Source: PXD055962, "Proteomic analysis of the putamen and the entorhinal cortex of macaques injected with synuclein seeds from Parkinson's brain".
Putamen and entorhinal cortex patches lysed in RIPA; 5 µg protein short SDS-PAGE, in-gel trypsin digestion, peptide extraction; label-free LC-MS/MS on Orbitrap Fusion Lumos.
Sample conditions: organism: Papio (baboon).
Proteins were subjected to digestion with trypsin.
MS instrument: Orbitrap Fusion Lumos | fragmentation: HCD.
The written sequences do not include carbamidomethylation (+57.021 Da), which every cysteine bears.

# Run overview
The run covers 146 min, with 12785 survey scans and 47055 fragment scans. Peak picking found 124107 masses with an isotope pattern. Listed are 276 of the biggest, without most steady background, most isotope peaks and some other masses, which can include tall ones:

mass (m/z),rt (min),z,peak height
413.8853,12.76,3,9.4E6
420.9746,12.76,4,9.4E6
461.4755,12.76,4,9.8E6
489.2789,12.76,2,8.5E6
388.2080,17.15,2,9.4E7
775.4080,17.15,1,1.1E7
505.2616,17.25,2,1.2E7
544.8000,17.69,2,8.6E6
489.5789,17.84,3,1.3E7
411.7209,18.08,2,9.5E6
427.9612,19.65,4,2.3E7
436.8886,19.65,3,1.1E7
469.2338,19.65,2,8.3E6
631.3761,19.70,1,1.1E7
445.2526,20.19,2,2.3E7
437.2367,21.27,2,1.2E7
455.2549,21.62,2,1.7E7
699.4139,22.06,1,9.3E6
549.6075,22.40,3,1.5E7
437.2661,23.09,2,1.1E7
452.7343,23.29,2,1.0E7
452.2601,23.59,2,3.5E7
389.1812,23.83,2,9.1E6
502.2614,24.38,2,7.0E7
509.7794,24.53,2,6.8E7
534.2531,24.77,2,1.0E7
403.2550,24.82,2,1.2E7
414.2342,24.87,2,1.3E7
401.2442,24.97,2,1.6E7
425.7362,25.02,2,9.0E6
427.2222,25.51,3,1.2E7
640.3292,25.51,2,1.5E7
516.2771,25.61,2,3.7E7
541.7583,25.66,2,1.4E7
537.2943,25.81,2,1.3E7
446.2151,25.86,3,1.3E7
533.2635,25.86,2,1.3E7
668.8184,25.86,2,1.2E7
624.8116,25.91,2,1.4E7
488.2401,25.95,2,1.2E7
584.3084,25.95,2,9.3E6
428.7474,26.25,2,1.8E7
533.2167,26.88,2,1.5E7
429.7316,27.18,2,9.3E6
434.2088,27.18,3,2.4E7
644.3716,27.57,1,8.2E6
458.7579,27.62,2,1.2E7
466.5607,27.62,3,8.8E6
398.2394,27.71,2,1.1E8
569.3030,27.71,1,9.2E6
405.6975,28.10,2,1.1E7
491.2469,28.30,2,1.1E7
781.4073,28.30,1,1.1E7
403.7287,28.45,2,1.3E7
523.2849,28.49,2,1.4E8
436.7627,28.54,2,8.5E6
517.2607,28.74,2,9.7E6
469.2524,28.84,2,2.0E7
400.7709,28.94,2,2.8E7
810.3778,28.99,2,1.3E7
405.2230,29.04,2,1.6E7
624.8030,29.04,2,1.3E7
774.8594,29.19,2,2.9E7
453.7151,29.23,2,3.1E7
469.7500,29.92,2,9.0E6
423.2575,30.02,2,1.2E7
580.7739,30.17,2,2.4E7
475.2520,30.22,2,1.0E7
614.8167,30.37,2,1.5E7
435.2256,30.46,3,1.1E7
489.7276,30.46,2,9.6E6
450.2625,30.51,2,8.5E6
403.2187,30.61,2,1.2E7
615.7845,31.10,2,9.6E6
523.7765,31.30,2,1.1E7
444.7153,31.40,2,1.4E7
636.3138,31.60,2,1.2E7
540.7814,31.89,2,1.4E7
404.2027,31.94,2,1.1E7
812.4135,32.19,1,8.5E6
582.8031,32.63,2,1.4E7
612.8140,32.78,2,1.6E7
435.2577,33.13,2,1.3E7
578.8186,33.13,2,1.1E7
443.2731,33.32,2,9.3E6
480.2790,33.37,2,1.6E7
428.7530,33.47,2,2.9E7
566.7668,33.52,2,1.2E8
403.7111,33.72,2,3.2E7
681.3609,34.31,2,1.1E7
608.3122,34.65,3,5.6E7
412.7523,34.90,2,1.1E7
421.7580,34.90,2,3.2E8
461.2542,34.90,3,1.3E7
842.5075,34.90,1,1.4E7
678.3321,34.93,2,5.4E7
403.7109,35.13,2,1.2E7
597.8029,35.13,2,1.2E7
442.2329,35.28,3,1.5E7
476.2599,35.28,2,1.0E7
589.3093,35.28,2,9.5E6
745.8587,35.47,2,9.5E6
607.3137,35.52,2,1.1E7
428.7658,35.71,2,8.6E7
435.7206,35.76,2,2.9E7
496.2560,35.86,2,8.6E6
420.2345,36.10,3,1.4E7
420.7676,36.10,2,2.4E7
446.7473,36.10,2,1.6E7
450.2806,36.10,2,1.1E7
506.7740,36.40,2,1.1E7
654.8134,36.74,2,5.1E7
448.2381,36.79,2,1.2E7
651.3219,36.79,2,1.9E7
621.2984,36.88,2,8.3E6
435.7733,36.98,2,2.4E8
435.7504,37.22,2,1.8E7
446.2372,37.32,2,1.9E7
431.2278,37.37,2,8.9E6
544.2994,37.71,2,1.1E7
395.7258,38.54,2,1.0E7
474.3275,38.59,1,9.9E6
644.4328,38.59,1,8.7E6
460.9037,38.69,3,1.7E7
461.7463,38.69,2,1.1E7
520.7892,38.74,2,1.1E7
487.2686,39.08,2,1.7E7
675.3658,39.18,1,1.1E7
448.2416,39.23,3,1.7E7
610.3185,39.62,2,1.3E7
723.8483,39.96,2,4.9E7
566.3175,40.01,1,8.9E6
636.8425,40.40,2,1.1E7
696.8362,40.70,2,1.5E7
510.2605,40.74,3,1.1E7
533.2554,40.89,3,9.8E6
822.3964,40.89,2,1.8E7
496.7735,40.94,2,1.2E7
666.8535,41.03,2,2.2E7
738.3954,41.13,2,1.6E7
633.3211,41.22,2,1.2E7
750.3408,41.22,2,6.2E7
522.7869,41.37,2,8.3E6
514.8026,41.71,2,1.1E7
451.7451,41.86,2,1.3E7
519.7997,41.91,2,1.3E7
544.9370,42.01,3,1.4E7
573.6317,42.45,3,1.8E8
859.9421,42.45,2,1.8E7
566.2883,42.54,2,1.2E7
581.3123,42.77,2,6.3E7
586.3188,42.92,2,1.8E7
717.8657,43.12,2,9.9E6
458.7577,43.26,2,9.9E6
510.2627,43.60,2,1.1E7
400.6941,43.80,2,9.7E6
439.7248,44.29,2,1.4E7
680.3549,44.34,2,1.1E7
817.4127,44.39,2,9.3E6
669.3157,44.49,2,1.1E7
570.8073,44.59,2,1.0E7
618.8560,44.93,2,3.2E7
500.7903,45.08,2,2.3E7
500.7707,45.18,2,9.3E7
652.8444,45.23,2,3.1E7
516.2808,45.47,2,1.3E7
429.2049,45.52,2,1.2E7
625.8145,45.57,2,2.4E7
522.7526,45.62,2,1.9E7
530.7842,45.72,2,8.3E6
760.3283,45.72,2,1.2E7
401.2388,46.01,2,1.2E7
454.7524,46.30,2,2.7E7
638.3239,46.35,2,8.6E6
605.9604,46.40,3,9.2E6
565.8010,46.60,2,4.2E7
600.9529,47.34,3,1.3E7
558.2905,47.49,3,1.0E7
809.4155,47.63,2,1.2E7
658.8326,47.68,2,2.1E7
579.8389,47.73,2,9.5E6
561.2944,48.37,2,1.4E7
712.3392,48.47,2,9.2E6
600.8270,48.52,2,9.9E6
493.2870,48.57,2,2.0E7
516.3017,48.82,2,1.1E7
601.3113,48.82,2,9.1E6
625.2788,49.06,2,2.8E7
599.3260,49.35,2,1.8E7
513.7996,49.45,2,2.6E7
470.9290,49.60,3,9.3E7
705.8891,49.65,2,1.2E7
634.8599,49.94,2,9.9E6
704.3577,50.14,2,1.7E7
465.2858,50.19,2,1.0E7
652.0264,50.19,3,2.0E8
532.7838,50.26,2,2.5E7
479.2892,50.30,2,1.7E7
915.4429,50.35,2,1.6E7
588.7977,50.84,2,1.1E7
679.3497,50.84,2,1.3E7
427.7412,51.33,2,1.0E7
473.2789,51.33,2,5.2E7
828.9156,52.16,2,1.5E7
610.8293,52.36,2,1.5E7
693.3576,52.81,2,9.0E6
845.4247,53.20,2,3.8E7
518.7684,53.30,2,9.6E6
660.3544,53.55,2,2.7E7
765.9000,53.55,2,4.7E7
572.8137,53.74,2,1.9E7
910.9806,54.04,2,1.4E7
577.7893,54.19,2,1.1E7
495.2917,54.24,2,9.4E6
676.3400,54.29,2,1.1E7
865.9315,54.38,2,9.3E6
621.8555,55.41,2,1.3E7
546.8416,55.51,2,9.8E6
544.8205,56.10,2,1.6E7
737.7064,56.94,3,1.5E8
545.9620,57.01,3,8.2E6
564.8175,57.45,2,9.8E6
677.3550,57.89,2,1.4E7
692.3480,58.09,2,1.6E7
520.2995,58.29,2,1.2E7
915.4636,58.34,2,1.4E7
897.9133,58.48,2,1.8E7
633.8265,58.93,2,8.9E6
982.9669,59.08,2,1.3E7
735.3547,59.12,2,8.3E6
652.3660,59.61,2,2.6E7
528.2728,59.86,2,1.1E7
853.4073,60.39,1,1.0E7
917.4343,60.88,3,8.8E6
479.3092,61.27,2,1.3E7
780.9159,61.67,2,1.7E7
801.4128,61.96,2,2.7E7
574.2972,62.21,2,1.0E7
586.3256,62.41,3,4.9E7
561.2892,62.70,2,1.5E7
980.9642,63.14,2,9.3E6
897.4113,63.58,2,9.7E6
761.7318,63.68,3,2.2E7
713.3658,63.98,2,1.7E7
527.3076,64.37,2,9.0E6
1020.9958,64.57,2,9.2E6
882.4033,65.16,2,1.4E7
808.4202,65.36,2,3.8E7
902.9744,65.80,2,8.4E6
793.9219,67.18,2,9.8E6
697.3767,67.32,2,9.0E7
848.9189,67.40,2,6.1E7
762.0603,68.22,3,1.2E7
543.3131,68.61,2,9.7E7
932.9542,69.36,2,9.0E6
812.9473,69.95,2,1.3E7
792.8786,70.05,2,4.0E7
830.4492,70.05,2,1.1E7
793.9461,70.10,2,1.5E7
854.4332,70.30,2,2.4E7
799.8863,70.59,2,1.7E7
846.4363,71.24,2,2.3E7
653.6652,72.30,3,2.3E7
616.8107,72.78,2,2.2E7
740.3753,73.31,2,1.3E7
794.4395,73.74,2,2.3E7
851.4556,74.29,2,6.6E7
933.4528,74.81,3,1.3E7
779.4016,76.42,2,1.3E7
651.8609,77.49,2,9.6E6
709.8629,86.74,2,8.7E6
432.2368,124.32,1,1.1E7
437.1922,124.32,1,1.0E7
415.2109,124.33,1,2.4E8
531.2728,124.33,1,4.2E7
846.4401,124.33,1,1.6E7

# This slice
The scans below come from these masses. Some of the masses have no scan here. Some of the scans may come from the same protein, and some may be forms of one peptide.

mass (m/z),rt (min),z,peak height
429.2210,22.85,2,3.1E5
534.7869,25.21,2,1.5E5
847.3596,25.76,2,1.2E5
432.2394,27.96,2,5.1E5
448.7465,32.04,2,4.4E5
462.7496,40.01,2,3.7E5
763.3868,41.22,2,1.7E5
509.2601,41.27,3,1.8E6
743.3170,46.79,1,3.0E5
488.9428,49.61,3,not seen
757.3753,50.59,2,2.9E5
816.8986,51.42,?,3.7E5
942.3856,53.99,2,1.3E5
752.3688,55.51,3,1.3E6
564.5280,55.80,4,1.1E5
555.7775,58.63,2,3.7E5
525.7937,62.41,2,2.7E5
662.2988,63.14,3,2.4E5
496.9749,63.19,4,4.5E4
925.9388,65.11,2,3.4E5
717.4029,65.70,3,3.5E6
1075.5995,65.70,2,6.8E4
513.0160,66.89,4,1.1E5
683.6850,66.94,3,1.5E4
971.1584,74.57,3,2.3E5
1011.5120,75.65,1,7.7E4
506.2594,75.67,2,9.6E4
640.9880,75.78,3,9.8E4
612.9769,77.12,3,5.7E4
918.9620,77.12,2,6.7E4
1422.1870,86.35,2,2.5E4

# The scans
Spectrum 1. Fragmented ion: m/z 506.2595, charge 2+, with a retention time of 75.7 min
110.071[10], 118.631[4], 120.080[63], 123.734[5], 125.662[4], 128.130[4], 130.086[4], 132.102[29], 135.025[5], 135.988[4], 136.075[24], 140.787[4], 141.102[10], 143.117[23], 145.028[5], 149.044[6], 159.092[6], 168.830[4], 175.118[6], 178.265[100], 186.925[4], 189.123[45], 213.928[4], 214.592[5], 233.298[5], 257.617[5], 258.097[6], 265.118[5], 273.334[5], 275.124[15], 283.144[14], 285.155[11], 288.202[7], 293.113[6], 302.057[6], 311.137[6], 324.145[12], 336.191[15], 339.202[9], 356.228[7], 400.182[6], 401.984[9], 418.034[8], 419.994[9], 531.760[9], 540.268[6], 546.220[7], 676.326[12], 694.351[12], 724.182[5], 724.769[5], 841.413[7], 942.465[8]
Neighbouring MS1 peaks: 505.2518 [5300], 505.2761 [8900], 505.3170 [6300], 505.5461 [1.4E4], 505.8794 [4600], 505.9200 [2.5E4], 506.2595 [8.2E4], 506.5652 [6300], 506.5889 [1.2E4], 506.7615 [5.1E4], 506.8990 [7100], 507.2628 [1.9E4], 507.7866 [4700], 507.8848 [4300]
Candidate: IGNVEYFGL (0.98)
Fragment annotation:
* 120.080 = imm(F)
* 132.102 = y1
* 136.075 = imm(Y)
* 143.117 = a2
* 189.123 = y2
* 285.155 = b3
* 336.191 = y3
* 400.182 = int GNVE
* 676.326 = b6
* 841.413 = y7

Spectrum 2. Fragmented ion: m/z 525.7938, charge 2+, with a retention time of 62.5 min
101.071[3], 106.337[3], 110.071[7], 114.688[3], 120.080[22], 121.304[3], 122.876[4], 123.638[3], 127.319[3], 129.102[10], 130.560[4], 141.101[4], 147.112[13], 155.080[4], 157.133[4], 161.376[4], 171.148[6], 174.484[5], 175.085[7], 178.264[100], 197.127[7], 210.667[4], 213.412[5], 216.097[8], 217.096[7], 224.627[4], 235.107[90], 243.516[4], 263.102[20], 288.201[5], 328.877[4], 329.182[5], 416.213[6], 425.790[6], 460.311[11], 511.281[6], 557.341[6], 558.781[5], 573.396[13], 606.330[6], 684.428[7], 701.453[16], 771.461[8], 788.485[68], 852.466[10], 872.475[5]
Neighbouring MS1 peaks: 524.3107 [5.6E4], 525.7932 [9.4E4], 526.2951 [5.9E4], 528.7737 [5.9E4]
Candidate: DFSQISILK (0.99)
Fragment annotation:
* 101.071 = imm(Q)
* 120.080 = imm(F)
* 129.102 = y1-H2O
* 147.112 = y1
* 216.097 = int SQ
* 235.107 = a2
* 263.102 = b2
* 329.182 = int SQI
* 416.213 = int SQIS
* 460.311 = y4
* 573.396 = y5
* 684.428 = y6-NH3
* 701.453 = y6
* 771.461 = y7-NH3
* 788.485 = y7

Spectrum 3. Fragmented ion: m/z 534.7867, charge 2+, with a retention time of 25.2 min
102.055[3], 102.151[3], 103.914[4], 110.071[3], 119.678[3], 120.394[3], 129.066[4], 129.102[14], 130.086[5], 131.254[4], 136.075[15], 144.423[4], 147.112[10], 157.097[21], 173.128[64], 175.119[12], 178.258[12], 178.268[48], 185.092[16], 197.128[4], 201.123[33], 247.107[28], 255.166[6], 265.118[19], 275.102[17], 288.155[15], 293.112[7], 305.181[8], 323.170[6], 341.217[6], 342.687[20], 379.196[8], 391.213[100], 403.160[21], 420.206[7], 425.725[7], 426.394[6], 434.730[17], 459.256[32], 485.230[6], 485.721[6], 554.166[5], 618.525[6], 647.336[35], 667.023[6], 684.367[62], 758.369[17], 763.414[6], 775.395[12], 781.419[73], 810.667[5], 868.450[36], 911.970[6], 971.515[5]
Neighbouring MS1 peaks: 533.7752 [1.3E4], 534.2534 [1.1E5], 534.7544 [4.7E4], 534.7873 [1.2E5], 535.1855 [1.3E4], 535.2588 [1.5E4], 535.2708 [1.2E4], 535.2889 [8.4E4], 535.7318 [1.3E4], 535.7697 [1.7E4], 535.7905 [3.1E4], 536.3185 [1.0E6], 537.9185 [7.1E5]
Candidate: SLSPPQPQSK (0.99)
Fragment annotation:
* 129.102 = y1-H2O
* 130.086 = y1-NH3
* 147.112 = y1
* 157.097 = int SP-CO
* 173.128 = a2
* 185.092 = int SP
* 201.123 = b2
* 288.155 = b3
* 323.170 = int PPQ
* 342.687 = y6 2+
* 391.213 = y7 2+
* 425.725 = y8-H2O 2+
* 434.730 = y8 2+
* 459.256 = y4
* 684.367 = y6
* 763.414 = y7-H2O
* 781.419 = y7
* 868.450 = y8
Further peaks fit a co-eluting peptide: EYQLNDSAK [z=2] - b2 293.112, y3 305.181, y4 420.206, y6 647.336, y7 775.395

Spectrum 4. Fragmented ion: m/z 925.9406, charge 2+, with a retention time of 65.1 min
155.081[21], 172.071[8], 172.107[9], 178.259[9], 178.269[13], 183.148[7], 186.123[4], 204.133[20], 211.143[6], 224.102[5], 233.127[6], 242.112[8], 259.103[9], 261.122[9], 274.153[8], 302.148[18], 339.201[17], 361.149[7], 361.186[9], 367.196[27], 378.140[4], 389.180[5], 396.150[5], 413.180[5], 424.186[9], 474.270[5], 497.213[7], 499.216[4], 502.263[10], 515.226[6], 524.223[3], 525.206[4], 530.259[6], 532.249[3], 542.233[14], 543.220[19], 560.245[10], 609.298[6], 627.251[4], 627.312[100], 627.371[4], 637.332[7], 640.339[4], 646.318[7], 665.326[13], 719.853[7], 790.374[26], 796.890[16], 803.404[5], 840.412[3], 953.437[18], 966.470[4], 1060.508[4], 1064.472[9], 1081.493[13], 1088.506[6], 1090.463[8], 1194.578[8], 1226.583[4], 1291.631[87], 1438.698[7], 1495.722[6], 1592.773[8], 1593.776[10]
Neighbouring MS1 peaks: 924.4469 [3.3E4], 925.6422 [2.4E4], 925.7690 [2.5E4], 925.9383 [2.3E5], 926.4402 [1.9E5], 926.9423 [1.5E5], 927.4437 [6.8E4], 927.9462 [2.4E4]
Candidate: GNSPGFPLQYYPYYGK (0.99)
Fragment annotation:
* 155.081 = int PG
* 172.071 = b2
* 183.148 = int PL-CO
* 186.123 = y2-H2O
* 204.133 = y2
* 211.143 = int PL
* 224.102 = int SPG-H2O
* 233.127 = int YP-CO
* 242.112 = int SPG
* 259.103 = b3
* 261.122 = int YP
* 302.148 = int PGF
* 339.201 = int PLQ
* 367.196 = y3
* 389.180 = int SPGF
* 396.150 = b5-NH3
* 413.180 = b5
* 424.186 = int YYP
* 502.263 = int PLQY
* 530.259 = y4
* 532.249 = a6
* 542.233 = b6-H2O
* 543.220 = b6-NH3
* 560.245 = b6
* 627.312 = y5
* 640.339 = int PGFPLQ
* 646.318 = y10 2+
* 665.326 = int PLQYY
* 719.853 = y11 2+
* 790.374 = y6
* 796.890 = y13 2+
* 840.412 = y14 2+
* 953.437 = y7
* 1064.472 = y8-NH3
* 1081.493 = y8
* 1194.578 = y9
* 1291.631 = y10
* 1438.698 = y11
* 1495.722 = y12
* 1592.773 = y13
* 1593.776 = y13 isotope

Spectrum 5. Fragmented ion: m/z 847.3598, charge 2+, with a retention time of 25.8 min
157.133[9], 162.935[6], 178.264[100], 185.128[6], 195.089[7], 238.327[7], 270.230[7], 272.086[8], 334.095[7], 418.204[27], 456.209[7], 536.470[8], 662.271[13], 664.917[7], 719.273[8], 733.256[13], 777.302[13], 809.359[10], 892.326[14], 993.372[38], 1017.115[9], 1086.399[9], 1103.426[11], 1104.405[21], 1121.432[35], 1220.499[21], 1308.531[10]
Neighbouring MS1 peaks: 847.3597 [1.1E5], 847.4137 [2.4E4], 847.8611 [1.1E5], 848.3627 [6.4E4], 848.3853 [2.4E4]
Candidate: IADSSVQTDDEDGEGR (0.99)
Fragment annotation:
* 157.133 = a2
* 185.128 = b2
* 418.204 = y4
* 456.209 = b5-H2O
* 662.271 = y6
* 777.302 = y7
* 892.326 = y8
* 993.372 = y9
* 1103.426 = y10-H2O
* 1104.405 = y10-NH3
* 1121.432 = y10
* 1220.499 = y11

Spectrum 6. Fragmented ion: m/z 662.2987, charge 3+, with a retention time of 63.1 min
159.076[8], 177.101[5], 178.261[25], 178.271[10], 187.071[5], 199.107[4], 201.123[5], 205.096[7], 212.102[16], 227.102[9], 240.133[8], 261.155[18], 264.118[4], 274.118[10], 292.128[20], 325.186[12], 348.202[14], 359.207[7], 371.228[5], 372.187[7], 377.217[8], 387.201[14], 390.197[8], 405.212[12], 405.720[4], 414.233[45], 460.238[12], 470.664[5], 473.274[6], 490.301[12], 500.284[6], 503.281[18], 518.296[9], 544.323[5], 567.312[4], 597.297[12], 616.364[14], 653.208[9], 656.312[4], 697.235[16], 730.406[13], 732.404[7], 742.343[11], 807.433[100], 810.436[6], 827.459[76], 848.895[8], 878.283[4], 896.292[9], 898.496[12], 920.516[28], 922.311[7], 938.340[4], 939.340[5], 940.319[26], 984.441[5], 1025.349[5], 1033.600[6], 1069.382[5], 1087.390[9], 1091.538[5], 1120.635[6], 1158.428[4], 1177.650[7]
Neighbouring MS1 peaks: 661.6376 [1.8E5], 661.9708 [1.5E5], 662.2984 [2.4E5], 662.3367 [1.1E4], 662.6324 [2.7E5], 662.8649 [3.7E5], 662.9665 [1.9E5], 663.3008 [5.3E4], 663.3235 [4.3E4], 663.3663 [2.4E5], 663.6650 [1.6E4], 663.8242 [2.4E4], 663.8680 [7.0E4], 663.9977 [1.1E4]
Candidate: DATNVGDEGGFAPNILENK plus an aluminium ion in place of three protons (+23.958 Da), site not determined (0.90)
Fragment annotation:
* 159.076 = a2
* 187.071 = b2
* 261.155 = y2
* 325.186 = int PNI
* 372.187 = y3-H2O
* 390.197 = y3
* 405.720 = y7-NH3 2+
* 414.233 = y7 2+
* 503.281 = y4
* 567.312 = int PNILE
* 616.364 = y5
* 697.235 = b7
* 730.406 = y6
* 810.436 = y7-NH3
* 827.459 = y7
* 898.496 = y8
* 922.311 = b10-H2O
* 940.319 = b10
* 1069.382 = b11-H2O
* 1087.390 = b11
* 1158.428 = b12

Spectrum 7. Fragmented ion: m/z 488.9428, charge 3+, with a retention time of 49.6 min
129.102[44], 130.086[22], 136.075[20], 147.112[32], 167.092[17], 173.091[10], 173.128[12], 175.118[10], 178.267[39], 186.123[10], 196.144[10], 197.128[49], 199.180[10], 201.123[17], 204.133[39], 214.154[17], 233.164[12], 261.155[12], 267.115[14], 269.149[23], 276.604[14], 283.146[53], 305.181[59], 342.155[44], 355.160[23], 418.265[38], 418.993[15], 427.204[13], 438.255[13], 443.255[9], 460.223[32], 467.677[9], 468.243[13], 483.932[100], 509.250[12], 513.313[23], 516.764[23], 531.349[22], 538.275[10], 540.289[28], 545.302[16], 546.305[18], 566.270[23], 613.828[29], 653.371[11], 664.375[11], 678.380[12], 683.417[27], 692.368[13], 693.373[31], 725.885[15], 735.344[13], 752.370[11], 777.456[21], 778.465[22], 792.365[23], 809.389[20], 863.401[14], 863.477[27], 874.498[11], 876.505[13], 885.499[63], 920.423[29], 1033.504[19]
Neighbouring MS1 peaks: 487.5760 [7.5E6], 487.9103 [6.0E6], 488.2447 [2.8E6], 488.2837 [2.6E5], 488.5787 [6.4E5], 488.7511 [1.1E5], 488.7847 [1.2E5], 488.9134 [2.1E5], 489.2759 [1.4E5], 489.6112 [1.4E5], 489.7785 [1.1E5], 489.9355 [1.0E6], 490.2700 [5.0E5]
Candidate: DLKVENILLHDR (0.90)
Fragment annotation:
* 175.118 = y1
* 201.123 = a2
* 427.204 = y3
* 540.289 = y4
* 546.305 = y9-NH3 2+
* 653.371 = y5
* 863.477 = y7-NH3

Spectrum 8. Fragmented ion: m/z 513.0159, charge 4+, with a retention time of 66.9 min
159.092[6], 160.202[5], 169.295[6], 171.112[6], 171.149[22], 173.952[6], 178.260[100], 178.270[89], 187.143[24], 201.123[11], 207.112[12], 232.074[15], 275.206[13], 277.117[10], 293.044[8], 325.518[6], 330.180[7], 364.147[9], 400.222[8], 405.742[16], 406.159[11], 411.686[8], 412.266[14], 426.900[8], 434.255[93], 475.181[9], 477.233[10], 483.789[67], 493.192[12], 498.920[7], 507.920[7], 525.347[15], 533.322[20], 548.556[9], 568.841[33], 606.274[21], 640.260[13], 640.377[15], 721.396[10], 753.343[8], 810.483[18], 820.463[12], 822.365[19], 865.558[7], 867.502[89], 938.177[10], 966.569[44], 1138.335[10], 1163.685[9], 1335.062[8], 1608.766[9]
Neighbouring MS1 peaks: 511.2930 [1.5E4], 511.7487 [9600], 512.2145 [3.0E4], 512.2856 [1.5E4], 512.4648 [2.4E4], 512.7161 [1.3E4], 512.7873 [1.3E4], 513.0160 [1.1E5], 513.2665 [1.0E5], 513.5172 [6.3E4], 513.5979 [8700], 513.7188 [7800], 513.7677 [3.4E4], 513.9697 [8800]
Candidate: ISFEEFCAVVGGLDIHKK (0.99)
Fragment annotation:
* 171.112 = int AV
* 201.123 = b2
* 232.074 = int CA
* 275.206 = y2
* 277.117 = int FE
* 330.180 = b3-H2O
* 364.147 = int SFE
* 405.742 = y7 2+
* 406.159 = int FEE
* 412.266 = y3
* 434.255 = y8 2+
* 477.233 = b4
* 483.789 = y9 2+
* 493.192 = int SFEE
* 525.347 = y4
* 533.322 = y10 2+
* 568.841 = y11 2+
* 606.274 = b5
* 640.377 = y5
* 753.343 = b6
* 810.483 = y7
* 867.502 = y8
* 966.569 = y9

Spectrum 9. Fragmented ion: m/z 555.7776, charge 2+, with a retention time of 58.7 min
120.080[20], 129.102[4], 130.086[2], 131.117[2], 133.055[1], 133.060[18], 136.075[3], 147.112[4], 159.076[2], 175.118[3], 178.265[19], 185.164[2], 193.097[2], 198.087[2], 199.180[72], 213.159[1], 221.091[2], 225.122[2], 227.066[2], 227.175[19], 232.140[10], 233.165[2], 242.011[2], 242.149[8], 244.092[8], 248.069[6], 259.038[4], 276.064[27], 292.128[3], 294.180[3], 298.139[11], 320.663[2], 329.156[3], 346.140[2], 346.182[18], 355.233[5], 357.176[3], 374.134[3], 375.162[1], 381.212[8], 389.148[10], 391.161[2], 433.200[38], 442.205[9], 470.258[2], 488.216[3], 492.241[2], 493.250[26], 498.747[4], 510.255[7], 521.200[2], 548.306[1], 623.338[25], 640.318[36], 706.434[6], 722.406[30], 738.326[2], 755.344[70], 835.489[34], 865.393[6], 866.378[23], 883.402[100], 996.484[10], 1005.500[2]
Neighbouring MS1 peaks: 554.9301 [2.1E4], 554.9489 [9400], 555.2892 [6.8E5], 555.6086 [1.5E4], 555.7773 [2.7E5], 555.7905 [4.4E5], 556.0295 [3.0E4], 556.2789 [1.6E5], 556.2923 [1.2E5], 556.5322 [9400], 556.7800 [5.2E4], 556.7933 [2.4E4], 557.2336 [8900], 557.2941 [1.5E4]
Candidate: DCLVLQ[+0.9840]SFK (0.99)
Fragment annotation:
* 120.080 = imm(F)
* 129.102 = y1-H2O
* 130.086 = y1-NH3
* 147.112 = y1
* 248.069 = a2
* 276.064 = b2
* 294.180 = y2
* 381.212 = y3
* 389.148 = b3
* 488.216 = b4
* 492.241 = y4-H2O
* 510.255 = y4
* 623.338 = y5
* 722.406 = y6
* 835.489 = y7

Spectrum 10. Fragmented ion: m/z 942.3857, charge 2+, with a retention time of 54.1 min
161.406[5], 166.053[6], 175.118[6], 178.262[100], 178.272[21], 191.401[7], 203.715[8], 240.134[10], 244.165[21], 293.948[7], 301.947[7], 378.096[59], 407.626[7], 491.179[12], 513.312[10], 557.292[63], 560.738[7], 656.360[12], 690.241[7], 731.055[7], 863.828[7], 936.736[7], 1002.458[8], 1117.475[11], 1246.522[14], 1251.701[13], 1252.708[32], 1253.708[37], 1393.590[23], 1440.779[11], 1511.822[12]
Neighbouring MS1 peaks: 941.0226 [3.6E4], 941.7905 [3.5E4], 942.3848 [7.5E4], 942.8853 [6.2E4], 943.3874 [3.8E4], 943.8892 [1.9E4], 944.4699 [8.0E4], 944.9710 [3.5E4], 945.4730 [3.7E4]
Candidate: not identified

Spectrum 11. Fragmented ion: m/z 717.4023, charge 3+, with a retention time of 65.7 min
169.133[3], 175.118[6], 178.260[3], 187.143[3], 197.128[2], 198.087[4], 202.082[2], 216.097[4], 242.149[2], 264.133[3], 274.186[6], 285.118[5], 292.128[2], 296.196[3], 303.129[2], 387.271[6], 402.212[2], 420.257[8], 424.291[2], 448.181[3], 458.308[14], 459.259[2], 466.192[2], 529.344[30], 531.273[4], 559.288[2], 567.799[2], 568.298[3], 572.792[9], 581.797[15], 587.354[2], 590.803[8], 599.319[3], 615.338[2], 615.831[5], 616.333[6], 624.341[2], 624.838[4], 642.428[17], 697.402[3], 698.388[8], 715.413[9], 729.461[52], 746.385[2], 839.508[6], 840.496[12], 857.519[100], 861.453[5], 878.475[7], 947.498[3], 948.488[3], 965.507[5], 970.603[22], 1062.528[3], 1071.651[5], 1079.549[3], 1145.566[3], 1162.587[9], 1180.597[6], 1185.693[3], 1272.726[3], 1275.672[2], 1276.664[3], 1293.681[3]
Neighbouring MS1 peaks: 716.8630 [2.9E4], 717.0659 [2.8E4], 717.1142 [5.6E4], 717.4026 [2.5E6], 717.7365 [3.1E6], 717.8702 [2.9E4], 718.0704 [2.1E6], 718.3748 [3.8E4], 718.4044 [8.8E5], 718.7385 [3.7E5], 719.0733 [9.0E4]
Candidate: QYKPVVYSNTIQSLAAIVR (0.99)
Fragment annotation:
* 169.133 = int PV-CO
* 175.118 = y1
* 197.128 = int PV
* 198.087 = int NT-H2O
* 202.082 = int SN
* 216.097 = int NT
* 242.149 = int IQ
* 264.133 = a2
* 274.186 = y2
* 285.118 = int SNT-H2O
* 292.128 = b2
* 296.196 = int PVV
* 303.129 = int SNT
* 387.271 = y3
* 402.212 = b3-H2O
* 420.257 = y8-H2O 2+
* 424.291 = int KPVV
* 458.308 = y4
* 459.259 = int PVVY
* 466.192 = int YSNT
* 529.344 = y5
* 531.273 = b9-H2O 2+
* 581.797 = b10-H2O 2+
* 590.803 = b10 2+
* 599.319 = b5-NH3
* 642.428 = y6
* 697.402 = b6-H2O
* 698.388 = b6-NH3
* 715.413 = b6
* 729.461 = y7
* 839.508 = y8-H2O
* 840.496 = y8-NH3
* 857.519 = y8
* 861.453 = b7-NH3
* 878.475 = b7
* 947.498 = b8-H2O
* 948.488 = b8-NH3
* 965.507 = b8
* 970.603 = y9
* 1062.528 = b9-NH3
* 1071.651 = y10
* 1079.549 = b9
* 1162.587 = b10-H2O
* 1180.597 = b10
* 1185.693 = y11
* 1272.726 = y12
* 1275.672 = b11-H2O
* 1276.664 = b11-NH3
* 1293.681 = b11

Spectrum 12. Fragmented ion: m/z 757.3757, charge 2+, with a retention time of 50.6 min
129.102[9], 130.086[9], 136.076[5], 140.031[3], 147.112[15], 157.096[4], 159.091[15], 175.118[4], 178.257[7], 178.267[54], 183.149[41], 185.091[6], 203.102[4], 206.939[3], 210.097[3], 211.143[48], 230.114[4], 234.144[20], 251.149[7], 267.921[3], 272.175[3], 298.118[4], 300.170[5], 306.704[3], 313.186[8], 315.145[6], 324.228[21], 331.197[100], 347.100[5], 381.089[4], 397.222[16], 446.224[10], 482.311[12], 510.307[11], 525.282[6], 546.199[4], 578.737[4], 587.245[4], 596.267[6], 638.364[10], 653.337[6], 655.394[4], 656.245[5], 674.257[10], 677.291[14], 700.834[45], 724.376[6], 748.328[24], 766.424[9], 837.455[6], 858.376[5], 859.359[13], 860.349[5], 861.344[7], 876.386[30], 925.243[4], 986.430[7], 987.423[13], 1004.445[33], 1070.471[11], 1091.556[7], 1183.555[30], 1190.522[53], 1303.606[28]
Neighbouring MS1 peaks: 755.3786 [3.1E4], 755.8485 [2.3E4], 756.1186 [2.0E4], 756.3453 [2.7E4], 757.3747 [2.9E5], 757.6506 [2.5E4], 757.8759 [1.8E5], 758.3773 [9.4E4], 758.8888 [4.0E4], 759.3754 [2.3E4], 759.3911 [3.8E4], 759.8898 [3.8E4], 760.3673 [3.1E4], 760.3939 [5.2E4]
Candidate: LPLWQQACADPSK (0.99)
Fragment annotation:
* 129.102 = y1-H2O
* 130.086 = y1-NH3
* 147.112 = y1
* 157.096 = int PS-CO
* 159.091 = imm(W)
* 183.149 = a2
* 185.091 = int PS
* 211.143 = b2
* 234.144 = y2
* 272.175 = int LW-CO
* 300.170 = int LW
* 313.186 = y3-H2O
* 315.145 = int WQ
* 324.228 = b3
* 331.197 = y3
* 347.100 = int CAD
* 397.222 = int PLW
* 446.224 = y4
* 482.311 = a4
* 510.307 = b4
* 525.282 = int PLWQ
* 638.364 = b5
* 653.337 = int PLWQQ
* 677.291 = y6
* 700.834 = y12 2+
* 724.376 = int PLWQQA
* 748.328 = y7
* 766.424 = b6
* 837.455 = b7
* 858.376 = y8-H2O
* 859.359 = y8-NH3
* 876.386 = y8
* 986.430 = y9-H2O
* 987.423 = y9-NH3
* 1004.445 = y9
* 1183.555 = b10
* 1190.522 = y10
* 1303.606 = y11

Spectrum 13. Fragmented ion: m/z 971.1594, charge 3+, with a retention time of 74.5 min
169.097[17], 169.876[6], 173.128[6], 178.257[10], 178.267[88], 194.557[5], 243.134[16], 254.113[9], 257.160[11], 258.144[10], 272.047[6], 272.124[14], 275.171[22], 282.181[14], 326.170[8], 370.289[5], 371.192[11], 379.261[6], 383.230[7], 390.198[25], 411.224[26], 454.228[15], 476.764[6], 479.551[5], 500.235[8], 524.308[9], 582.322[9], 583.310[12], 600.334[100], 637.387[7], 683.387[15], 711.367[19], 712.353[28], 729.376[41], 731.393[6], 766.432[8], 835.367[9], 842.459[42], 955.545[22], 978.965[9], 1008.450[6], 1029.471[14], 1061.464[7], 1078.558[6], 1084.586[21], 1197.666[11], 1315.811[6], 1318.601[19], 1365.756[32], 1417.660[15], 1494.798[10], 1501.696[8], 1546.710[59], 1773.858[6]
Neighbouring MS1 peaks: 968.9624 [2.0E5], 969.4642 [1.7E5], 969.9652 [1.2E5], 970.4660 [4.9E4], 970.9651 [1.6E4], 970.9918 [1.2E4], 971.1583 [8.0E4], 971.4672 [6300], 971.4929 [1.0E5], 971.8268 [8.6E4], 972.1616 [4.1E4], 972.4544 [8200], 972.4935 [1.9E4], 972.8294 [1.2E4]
Candidate: STTVETTDPEKEVEPALELLEPIDQK (0.99)
Fragment annotation:
* 169.097 = int PA
* 243.134 = int LE
* 257.160 = y2-H2O
* 258.144 = y2-NH3
* 272.124 = b3-H2O
* 275.171 = y2
* 282.181 = int PAL
* 326.170 = int VEP
* 371.192 = b4-H2O
* 390.198 = y3
* 411.224 = int EPAL
* 454.228 = int PIDQ
* 500.235 = b5-H2O
* 524.308 = int PALEL
* 582.322 = y5-H2O
* 583.310 = y5-NH3
* 600.334 = y5
* 637.387 = int PALELL
* 683.387 = y12 2+
* 711.367 = y6-H2O
* 712.353 = y6-NH3
* 729.376 = y6
* 835.367 = b8
* 842.459 = y7
* 955.545 = y8
* 978.965 = b18 2+
* 1061.464 = b10
* 1084.586 = y9
* 1197.666 = y10
* 1318.601 = b12
* 1365.756 = y12
* 1417.660 = b13
* 1494.798 = y13
* 1546.710 = b14

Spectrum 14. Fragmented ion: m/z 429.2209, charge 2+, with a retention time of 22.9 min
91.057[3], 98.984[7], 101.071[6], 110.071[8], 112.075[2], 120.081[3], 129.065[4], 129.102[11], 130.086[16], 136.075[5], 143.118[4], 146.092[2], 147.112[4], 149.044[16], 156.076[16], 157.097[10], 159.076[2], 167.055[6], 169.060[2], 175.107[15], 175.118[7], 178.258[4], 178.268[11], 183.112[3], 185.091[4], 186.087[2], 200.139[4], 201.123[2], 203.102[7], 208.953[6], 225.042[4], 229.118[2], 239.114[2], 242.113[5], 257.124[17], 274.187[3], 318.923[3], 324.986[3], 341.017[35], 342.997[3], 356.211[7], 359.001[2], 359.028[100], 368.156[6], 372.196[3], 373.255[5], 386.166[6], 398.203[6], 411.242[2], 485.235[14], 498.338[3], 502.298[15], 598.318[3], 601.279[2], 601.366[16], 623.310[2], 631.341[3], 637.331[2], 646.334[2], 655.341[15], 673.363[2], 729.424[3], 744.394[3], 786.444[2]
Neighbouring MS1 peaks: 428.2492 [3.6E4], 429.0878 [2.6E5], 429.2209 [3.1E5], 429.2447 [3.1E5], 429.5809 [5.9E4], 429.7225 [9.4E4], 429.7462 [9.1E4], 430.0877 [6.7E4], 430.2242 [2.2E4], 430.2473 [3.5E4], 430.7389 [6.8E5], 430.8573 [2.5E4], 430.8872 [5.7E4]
Candidate: TTGIVETH (0.99)
Fragment annotation:
* 110.071 = imm(H)
* 156.076 = y1
* 175.107 = a2
* 185.091 = b2-H2O
* 203.102 = b2
* 239.114 = y2-H2O
* 242.113 = b3-H2O
* 257.124 = y2
* 368.156 = y3-H2O
* 386.166 = y3
* 485.235 = y4
* 598.318 = y5
* 637.331 = y6-H2O
* 655.341 = y6

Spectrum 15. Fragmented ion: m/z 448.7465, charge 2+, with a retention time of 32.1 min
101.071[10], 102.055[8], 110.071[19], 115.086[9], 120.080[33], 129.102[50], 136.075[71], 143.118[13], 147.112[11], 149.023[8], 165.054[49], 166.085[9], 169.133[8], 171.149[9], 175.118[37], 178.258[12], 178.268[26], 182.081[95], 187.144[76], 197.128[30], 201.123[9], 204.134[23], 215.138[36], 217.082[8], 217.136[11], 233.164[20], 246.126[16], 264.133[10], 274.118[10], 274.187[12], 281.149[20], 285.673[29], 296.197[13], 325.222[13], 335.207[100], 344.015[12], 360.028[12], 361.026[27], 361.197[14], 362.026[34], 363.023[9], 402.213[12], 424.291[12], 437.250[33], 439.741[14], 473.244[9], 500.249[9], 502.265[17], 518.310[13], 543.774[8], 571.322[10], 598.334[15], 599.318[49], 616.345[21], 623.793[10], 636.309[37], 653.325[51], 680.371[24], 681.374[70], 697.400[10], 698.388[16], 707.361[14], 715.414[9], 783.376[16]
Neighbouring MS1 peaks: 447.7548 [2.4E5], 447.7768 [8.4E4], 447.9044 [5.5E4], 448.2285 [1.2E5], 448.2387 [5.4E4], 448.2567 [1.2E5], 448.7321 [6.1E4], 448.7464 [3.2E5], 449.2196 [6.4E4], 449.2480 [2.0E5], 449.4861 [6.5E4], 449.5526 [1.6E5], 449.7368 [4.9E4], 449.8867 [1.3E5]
Candidate: not identified

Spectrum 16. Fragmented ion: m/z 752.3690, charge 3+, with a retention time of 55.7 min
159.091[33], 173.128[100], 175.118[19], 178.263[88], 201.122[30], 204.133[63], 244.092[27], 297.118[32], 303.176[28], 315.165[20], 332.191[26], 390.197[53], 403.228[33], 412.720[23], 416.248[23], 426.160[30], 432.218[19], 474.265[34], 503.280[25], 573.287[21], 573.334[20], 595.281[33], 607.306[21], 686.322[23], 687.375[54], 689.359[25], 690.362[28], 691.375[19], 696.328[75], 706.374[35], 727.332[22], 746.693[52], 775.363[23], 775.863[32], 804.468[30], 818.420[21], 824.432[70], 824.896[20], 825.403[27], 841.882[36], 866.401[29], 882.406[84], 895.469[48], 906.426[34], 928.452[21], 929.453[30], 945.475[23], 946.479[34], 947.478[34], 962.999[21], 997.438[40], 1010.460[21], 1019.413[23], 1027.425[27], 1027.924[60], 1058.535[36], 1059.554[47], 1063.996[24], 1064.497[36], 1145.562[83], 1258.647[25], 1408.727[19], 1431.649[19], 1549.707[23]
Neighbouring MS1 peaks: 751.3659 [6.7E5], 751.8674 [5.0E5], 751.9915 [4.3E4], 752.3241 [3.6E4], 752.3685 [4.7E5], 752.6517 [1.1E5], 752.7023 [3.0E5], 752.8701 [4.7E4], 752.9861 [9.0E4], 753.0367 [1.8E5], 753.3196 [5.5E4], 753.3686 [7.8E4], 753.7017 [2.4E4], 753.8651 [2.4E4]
Candidate: KSDIYVCMISYAHNVAAQGK (0.99)
Fragment annotation:
* 173.128 = int IS-CO
* 201.122 = int IS
* 204.133 = y2
* 315.165 = y3-NH3
* 332.191 = y3
* 403.228 = y4
* 412.720 = y8 2+
* 474.265 = y5
* 573.287 = y11 2+
* 573.334 = y6
* 607.306 = b5
* 687.375 = y7
* 706.374 = b6
* 746.693 = precursor-NH3 3+
* 775.363 = y14 2+
* 775.863 = b13-H2O 2+
* 824.432 = y8
* 824.896 = y15 2+
* 825.403 = y15 2+ isotope
* 841.882 = b14 2+
* 866.401 = b7
* 882.406 = b15-H2O 2+
* 895.469 = y9
* 906.426 = y16 2+
* 997.438 = b8
* 1058.535 = y10
* 1063.996 = y19 2+
* 1064.497 = y19 2+ isotope
* 1145.562 = y11
* 1258.647 = y12
* 1431.649 = b12
* 1549.707 = y14
Further peaks fit a co-eluting peptide: EANELQQWINEK [z=2] - y3 390.197, y4 503.280, y5 689.359, y7 945.475

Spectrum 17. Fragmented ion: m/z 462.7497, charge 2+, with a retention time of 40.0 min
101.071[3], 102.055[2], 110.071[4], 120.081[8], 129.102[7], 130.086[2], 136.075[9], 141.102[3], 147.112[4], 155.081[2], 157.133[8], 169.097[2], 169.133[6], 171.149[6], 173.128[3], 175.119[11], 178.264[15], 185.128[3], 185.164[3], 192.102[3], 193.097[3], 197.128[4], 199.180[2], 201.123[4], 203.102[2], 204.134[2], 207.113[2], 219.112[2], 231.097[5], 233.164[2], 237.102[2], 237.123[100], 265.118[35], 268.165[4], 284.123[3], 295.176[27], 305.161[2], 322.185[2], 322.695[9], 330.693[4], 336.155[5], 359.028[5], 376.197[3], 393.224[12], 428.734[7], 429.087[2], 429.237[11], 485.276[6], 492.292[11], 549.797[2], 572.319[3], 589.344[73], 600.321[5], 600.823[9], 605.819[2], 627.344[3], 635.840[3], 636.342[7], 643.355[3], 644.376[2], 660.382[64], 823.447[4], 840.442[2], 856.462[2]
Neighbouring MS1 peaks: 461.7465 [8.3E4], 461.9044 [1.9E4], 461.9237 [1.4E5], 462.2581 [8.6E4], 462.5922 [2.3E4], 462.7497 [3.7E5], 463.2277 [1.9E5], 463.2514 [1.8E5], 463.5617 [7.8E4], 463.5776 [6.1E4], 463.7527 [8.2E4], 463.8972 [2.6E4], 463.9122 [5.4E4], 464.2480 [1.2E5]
Candidate: TYAPVAFR (0.99)
Fragment annotation:
* 120.081 = imm(F)
* 136.075 = imm(Y)
* 141.102 = int AP-CO
* 169.097 = int AP
* 169.133 = int PV-CO
* 175.119 = y1
* 197.128 = int PV
* 219.112 = int AF
* 237.123 = a2
* 265.118 = b2
* 268.165 = int APV
* 295.176 = y5 2+
* 305.161 = y2-NH3
* 322.185 = y2
* 330.693 = y6 2+
* 336.155 = b3
* 376.197 = y3-NH3
* 393.224 = y3
* 492.292 = y4
* 572.319 = y5-NH3
* 589.344 = y5
* 643.355 = y6-NH3
* 660.382 = y6
* 823.447 = y7

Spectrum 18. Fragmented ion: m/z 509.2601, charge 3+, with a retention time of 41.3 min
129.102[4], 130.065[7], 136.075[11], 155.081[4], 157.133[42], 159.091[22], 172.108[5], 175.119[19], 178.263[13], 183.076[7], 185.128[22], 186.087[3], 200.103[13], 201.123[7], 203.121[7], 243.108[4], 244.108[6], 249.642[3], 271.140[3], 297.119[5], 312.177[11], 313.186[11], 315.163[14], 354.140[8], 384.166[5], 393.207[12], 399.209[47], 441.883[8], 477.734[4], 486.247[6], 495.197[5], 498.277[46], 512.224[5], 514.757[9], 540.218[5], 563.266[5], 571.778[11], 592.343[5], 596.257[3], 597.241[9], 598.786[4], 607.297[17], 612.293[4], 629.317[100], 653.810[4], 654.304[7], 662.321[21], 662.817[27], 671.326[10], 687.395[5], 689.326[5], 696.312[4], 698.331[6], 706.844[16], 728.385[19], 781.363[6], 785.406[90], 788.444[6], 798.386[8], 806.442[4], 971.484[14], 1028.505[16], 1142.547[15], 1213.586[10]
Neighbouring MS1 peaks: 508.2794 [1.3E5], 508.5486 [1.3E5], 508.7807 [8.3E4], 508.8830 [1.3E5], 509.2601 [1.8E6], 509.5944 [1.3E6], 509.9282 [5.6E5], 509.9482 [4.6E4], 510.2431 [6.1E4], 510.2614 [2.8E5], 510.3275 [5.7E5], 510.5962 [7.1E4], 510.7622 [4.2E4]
Candidate: LAQANGWGVMVSHR (0.99)
Fragment annotation:
* 157.133 = a2
* 159.091 = imm(W)
* 172.108 = int AQ-CO
* 175.119 = y1
* 185.128 = b2
* 186.087 = int AN
* 200.103 = int AQ
* 243.108 = int ANG
* 244.108 = int GW
* 249.642 = y4 2+
* 271.140 = int AQA
* 312.177 = y2
* 313.186 = b3
* 315.163 = y5 2+
* 393.207 = y7 2+
* 399.209 = y3
* 477.734 = y8-NH3 2+
* 486.247 = y8 2+
* 514.757 = y9 2+
* 563.266 = y10-NH3 2+
* 571.778 = y10 2+
* 598.786 = y11-NH3 2+
* 607.297 = y11 2+
* 612.293 = y5-NH3
* 629.317 = y5
* 662.321 = y12-H2O 2+
* 662.817 = y12-NH3 2+
* 671.326 = y12 2+
* 698.331 = y13-NH3 2+
* 706.844 = y13 2+
* 728.385 = y6
* 781.363 = b8-NH3
* 785.406 = y7
* 798.386 = b8
* 971.484 = y8
* 1028.505 = b10
* 1142.547 = y10
* 1213.586 = y11

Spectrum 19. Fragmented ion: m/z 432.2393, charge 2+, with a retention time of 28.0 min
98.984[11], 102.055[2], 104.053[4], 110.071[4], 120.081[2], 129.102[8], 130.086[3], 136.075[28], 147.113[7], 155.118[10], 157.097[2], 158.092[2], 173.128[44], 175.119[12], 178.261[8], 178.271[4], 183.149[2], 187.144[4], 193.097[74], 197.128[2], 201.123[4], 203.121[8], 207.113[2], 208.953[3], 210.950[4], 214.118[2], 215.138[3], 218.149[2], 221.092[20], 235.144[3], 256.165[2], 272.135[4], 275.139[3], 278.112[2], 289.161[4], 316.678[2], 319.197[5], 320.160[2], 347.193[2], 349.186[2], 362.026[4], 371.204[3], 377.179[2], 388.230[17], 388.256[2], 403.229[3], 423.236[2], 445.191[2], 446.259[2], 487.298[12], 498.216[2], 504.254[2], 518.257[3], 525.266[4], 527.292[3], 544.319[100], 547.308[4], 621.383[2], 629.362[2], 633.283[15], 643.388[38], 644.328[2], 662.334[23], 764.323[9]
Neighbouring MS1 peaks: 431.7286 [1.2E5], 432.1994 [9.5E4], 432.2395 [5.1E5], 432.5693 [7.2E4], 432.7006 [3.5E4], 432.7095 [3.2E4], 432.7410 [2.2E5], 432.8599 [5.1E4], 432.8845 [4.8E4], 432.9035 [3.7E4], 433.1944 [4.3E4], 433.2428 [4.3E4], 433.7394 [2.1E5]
Candidate: GYVGVVNR (0.99)
Fragment annotation:
* 129.102 = int VG-CO
* 136.075 = imm(Y)
* 157.097 = int VG
* 158.092 = y1-NH3
* 175.119 = y1
* 193.097 = a2
* 214.118 = int VN
* 221.092 = b2
* 256.165 = int VGV
* 272.135 = y2-NH3
* 289.161 = y2
* 320.160 = b3
* 349.186 = a4
* 371.204 = y3-NH3
* 377.179 = b4
* 388.230 = y3
* 423.236 = precursor-H2O 2+
* 487.298 = y4
* 527.292 = y5-NH3
* 544.319 = y5
* 643.388 = y6

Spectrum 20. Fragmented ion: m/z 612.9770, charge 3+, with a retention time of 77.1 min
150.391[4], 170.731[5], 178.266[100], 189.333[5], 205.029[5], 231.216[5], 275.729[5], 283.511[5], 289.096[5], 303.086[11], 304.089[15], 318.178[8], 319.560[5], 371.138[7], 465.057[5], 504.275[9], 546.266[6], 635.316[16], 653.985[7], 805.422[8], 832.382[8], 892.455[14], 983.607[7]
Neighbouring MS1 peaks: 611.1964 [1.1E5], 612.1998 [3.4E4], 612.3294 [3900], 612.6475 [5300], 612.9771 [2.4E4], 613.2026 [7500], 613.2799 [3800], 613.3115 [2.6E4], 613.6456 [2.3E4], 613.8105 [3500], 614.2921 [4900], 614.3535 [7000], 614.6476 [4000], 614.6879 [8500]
Candidate: GTGLTECILSGIMSVNGK (0.90)
Fragment annotation:
* 318.178 = y3
* 504.275 = y5
* 635.316 = y6
* 805.422 = y8
* 832.382 = b8
* 892.455 = y9

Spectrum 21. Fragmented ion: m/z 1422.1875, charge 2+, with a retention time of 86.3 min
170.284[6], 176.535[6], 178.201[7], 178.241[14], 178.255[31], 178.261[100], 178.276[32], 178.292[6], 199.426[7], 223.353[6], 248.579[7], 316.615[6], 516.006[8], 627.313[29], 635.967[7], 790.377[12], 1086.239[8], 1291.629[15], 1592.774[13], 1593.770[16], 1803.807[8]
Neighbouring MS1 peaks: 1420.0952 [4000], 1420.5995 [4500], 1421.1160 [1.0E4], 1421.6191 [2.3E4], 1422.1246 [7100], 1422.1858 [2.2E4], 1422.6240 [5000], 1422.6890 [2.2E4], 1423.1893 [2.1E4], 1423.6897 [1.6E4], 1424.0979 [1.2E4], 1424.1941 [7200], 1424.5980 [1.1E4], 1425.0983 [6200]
Compared with scan 4, this peptide measures about 992.49 Da heavier. The peaks in common include scan 4's y5, y6, y10 and y13.
Candidate: IGNVEYFGLGNSPGFPLQYYPYYGK (0.60); else something unlisted (0.40)
Fragment annotation:
* 627.313 = y5
* 790.377 = y6
* 1291.629 = y10
* 1592.774 = y13
* 1593.770 = y13 isotope

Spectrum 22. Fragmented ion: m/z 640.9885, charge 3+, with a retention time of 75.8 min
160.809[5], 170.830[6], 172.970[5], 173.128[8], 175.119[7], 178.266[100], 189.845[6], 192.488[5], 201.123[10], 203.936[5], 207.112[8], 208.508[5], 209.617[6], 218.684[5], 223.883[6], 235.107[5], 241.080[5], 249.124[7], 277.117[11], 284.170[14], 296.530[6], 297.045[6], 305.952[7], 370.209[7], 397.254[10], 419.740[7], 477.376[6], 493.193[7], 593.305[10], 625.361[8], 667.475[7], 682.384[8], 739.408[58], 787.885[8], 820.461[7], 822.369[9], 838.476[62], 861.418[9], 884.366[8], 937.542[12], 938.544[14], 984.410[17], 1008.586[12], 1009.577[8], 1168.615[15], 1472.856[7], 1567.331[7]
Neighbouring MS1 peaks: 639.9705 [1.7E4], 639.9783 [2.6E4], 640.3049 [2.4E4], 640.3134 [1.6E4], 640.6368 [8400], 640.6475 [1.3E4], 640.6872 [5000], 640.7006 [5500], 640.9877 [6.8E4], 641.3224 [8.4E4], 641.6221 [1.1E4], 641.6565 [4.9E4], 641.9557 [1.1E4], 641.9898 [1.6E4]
Against scan 8, the neutral mass is about 128.09 Da lighter. The peaks in common include scan 8's b2. Shifted by that mass, divided by the ion's charge: that scan's y3 to 284.170 (y2 here), y4 to 397.254 (y3 here), y7 to 682.384 (y6 here), y8 to 739.408 (y7 here), y8 2+ to 370.209 (y7 2+ here).
Candidate: ISFEEFCAVVGGLDIHK (0.99)
Fragment annotation:
* 173.128 = a2
* 201.123 = b2
* 207.112 = int SF-CO
* 235.107 = int SF
* 249.124 = int FE-CO
* 277.117 = int FE
* 284.170 = y2
* 370.209 = y7 2+
* 397.254 = y3
* 419.740 = y8 2+
* 493.193 = int SFEE
* 625.361 = y5
* 682.384 = y6
* 739.408 = y7
* 820.461 = y8-H2O
* 838.476 = y8
* 937.542 = y9
* 938.544 = y9 isotope
* 984.410 = b8
* 1008.586 = y10
* 1168.615 = y11

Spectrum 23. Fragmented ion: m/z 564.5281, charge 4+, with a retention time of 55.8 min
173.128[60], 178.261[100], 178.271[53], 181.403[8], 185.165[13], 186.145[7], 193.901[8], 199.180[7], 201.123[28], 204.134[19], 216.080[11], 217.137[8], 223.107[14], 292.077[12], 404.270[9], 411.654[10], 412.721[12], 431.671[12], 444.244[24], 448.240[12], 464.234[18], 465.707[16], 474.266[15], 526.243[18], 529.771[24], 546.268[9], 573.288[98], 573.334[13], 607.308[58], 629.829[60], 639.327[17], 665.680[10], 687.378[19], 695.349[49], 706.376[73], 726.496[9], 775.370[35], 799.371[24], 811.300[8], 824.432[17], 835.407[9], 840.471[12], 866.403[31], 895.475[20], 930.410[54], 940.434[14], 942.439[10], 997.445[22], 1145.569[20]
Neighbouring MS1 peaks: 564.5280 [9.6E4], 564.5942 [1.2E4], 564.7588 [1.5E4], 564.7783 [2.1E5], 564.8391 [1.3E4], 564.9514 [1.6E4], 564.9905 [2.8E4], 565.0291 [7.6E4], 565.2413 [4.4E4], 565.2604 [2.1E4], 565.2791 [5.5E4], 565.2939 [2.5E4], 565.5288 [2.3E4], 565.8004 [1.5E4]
The same neutral mass as scan 16, in a different charge state and at about the same time. The peaks in common include that scan's y6, y7, y8, y8 2+, y9, y11, y11 2+ and y14 2+.
Candidate: KSDIYVCMISYAHNVAAQGK (0.99)
Fragment annotation:
* 173.128 = int IS-CO
* 201.123 = int IS
* 204.134 = y2
* 292.077 = int CM
* 412.721 = y8 2+
* 444.244 = b4
* 448.240 = y9 2+
* 474.266 = y5
* 529.771 = y10 2+
* 573.288 = y11 2+
* 573.334 = y6
* 607.308 = b5
* 629.829 = y12 2+
* 687.378 = y7
* 695.349 = y13 2+
* 706.376 = b6
* 775.370 = y14 2+
* 824.432 = y8
* 866.403 = b7
* 895.475 = y9
* 997.445 = b8
* 1145.569 = y11

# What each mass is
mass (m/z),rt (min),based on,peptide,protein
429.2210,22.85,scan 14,TTGIVETH,Guanine nucleotide-binding protein G(o) subunit alpha (A0A2I3MEU8)
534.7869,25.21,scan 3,SLSPPQPQSK,BAIAP2
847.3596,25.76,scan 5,IADSSVQTDDEDGEGR,Protein bassoon (A0A096NDF4)
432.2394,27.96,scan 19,GYVGVVNR,DNM3
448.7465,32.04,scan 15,unlabelled,-
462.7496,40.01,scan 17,TYAPVAFR,PIP5K1A
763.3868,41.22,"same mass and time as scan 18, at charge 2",LAQANGWGVMVSHR,phosphopyruvate hydratase (A0A096MWA8)
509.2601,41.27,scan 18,LAQANGWGVMVSHR,phosphopyruvate hydratase (A0A096MWA8)
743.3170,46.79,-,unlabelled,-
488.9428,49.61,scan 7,DLKVENILLHDR,AAK1
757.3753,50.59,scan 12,LPLWQQACADPSK,BAIAP2
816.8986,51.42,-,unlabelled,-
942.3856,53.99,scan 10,unlabelled,-
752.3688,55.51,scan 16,KSDIYVCMISYAHNVAAQGK,GDI1
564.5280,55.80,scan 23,KSDIYVCMISYAHNVAAQGK,GDI1
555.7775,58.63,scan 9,DCLVLQ[+0.9840]SFK,PIP5K1A
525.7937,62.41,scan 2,DFSQISILK,AVL9
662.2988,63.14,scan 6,DATNVGDEGGFAPNILENK + an aluminium ion in place of three protons (+23.958 Da) (site open),phosphopyruvate hydratase (A0A096MWA8)
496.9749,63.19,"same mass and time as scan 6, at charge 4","DATNVGDEGGFAPNILENK and an aluminium ion in place of three protons (+23.958 Da), position not fixed by the fragments",phosphopyruvate hydratase (A0A096MWA8)
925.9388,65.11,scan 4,GNSPGFPLQYYPYYGK,ATP1B1
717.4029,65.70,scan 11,QYKPVVYSNTIQSLAAIVR,Guanine nucleotide-binding protein G(o) subunit alpha (A0A2I3MEU8)
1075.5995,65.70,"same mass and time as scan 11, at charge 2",QYKPVVYSNTIQSLAAIVR,Guanine nucleotide-binding protein G(o) subunit alpha (A0A2I3MEU8)
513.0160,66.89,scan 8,ISFEEFCAVVGGLDIHKK,PPP3R1
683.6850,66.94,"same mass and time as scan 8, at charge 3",ISFEEFCAVVGGLDIHKK,PPP3R1
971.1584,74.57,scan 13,STTVETTDPEKEVEPALELLEPIDQK,GDI1
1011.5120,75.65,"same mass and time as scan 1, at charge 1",IGNVEYFGL,ATP1B1
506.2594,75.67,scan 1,IGNVEYFGL,ATP1B1
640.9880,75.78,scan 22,ISFEEFCAVVGGLDIHK,PPP3R1
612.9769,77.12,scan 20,GTGLTECILSGIMSVNGK,GDI1
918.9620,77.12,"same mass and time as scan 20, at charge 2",GTGLTECILSGIMSVNGK,GDI1
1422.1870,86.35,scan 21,IGNVEYFGLGNSPGFPLQYYPYYGK (uncertain),"ATP1B1, if the peptide is right"

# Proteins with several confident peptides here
- Scans 1 and 4: 2 peptides of Sodium/potassium-transporting ATPase subunit beta (ATP1B1, A0A096MRZ6, Papio anubis). These scans cover residues 224-248 of its 303 residues. Scan 21 may belong here too.
- Scans 3 and 12: 2 peptides of BAR/IMD domain-containing adapter protein 2 (BAIAP2, A0A096NTD4, Papio anubis). These scans cover residues 223-235 and 323-332 of its 552 residues.
- Scans 6 and 18: 2 peptides of phosphopyruvate hydratase (A0A096MWA8, Papio anubis). These scans cover residues 203-221 and 359-372 of its 434 residues.
- Scans 8 and 22: 2 peptides of Protein phosphatase 3 regulatory subunit B, alpha (PPP3R1, A0A2I3LGY3, Papio anubis). These scans cover residues 167-184 of its 189 residues.
- Scans 9 and 17: 2 peptides of Phosphatidylinositol-4-phosphate 5-kinase type 1 alpha (PIP5K1A, A9X197, Papio anubis). These scans cover residues 128-135 and 298-306 of its 601 residues.
- Scans 11 and 14: 2 peptides of Guanine nucleotide-binding protein G(o) subunit alpha (A0A2I3MEU8, Papio anubis). These scans cover residues 68-86 and 182-189 of its 354 residues.
- Scans 13, 16, 20 and 23: 3 peptides of Rab GDP dissociation inhibitor (GDI1, A0A2I3M2R1, Papio anubis). These scans cover residues 11-28, 329-348 and 354-379 of its 477 residues.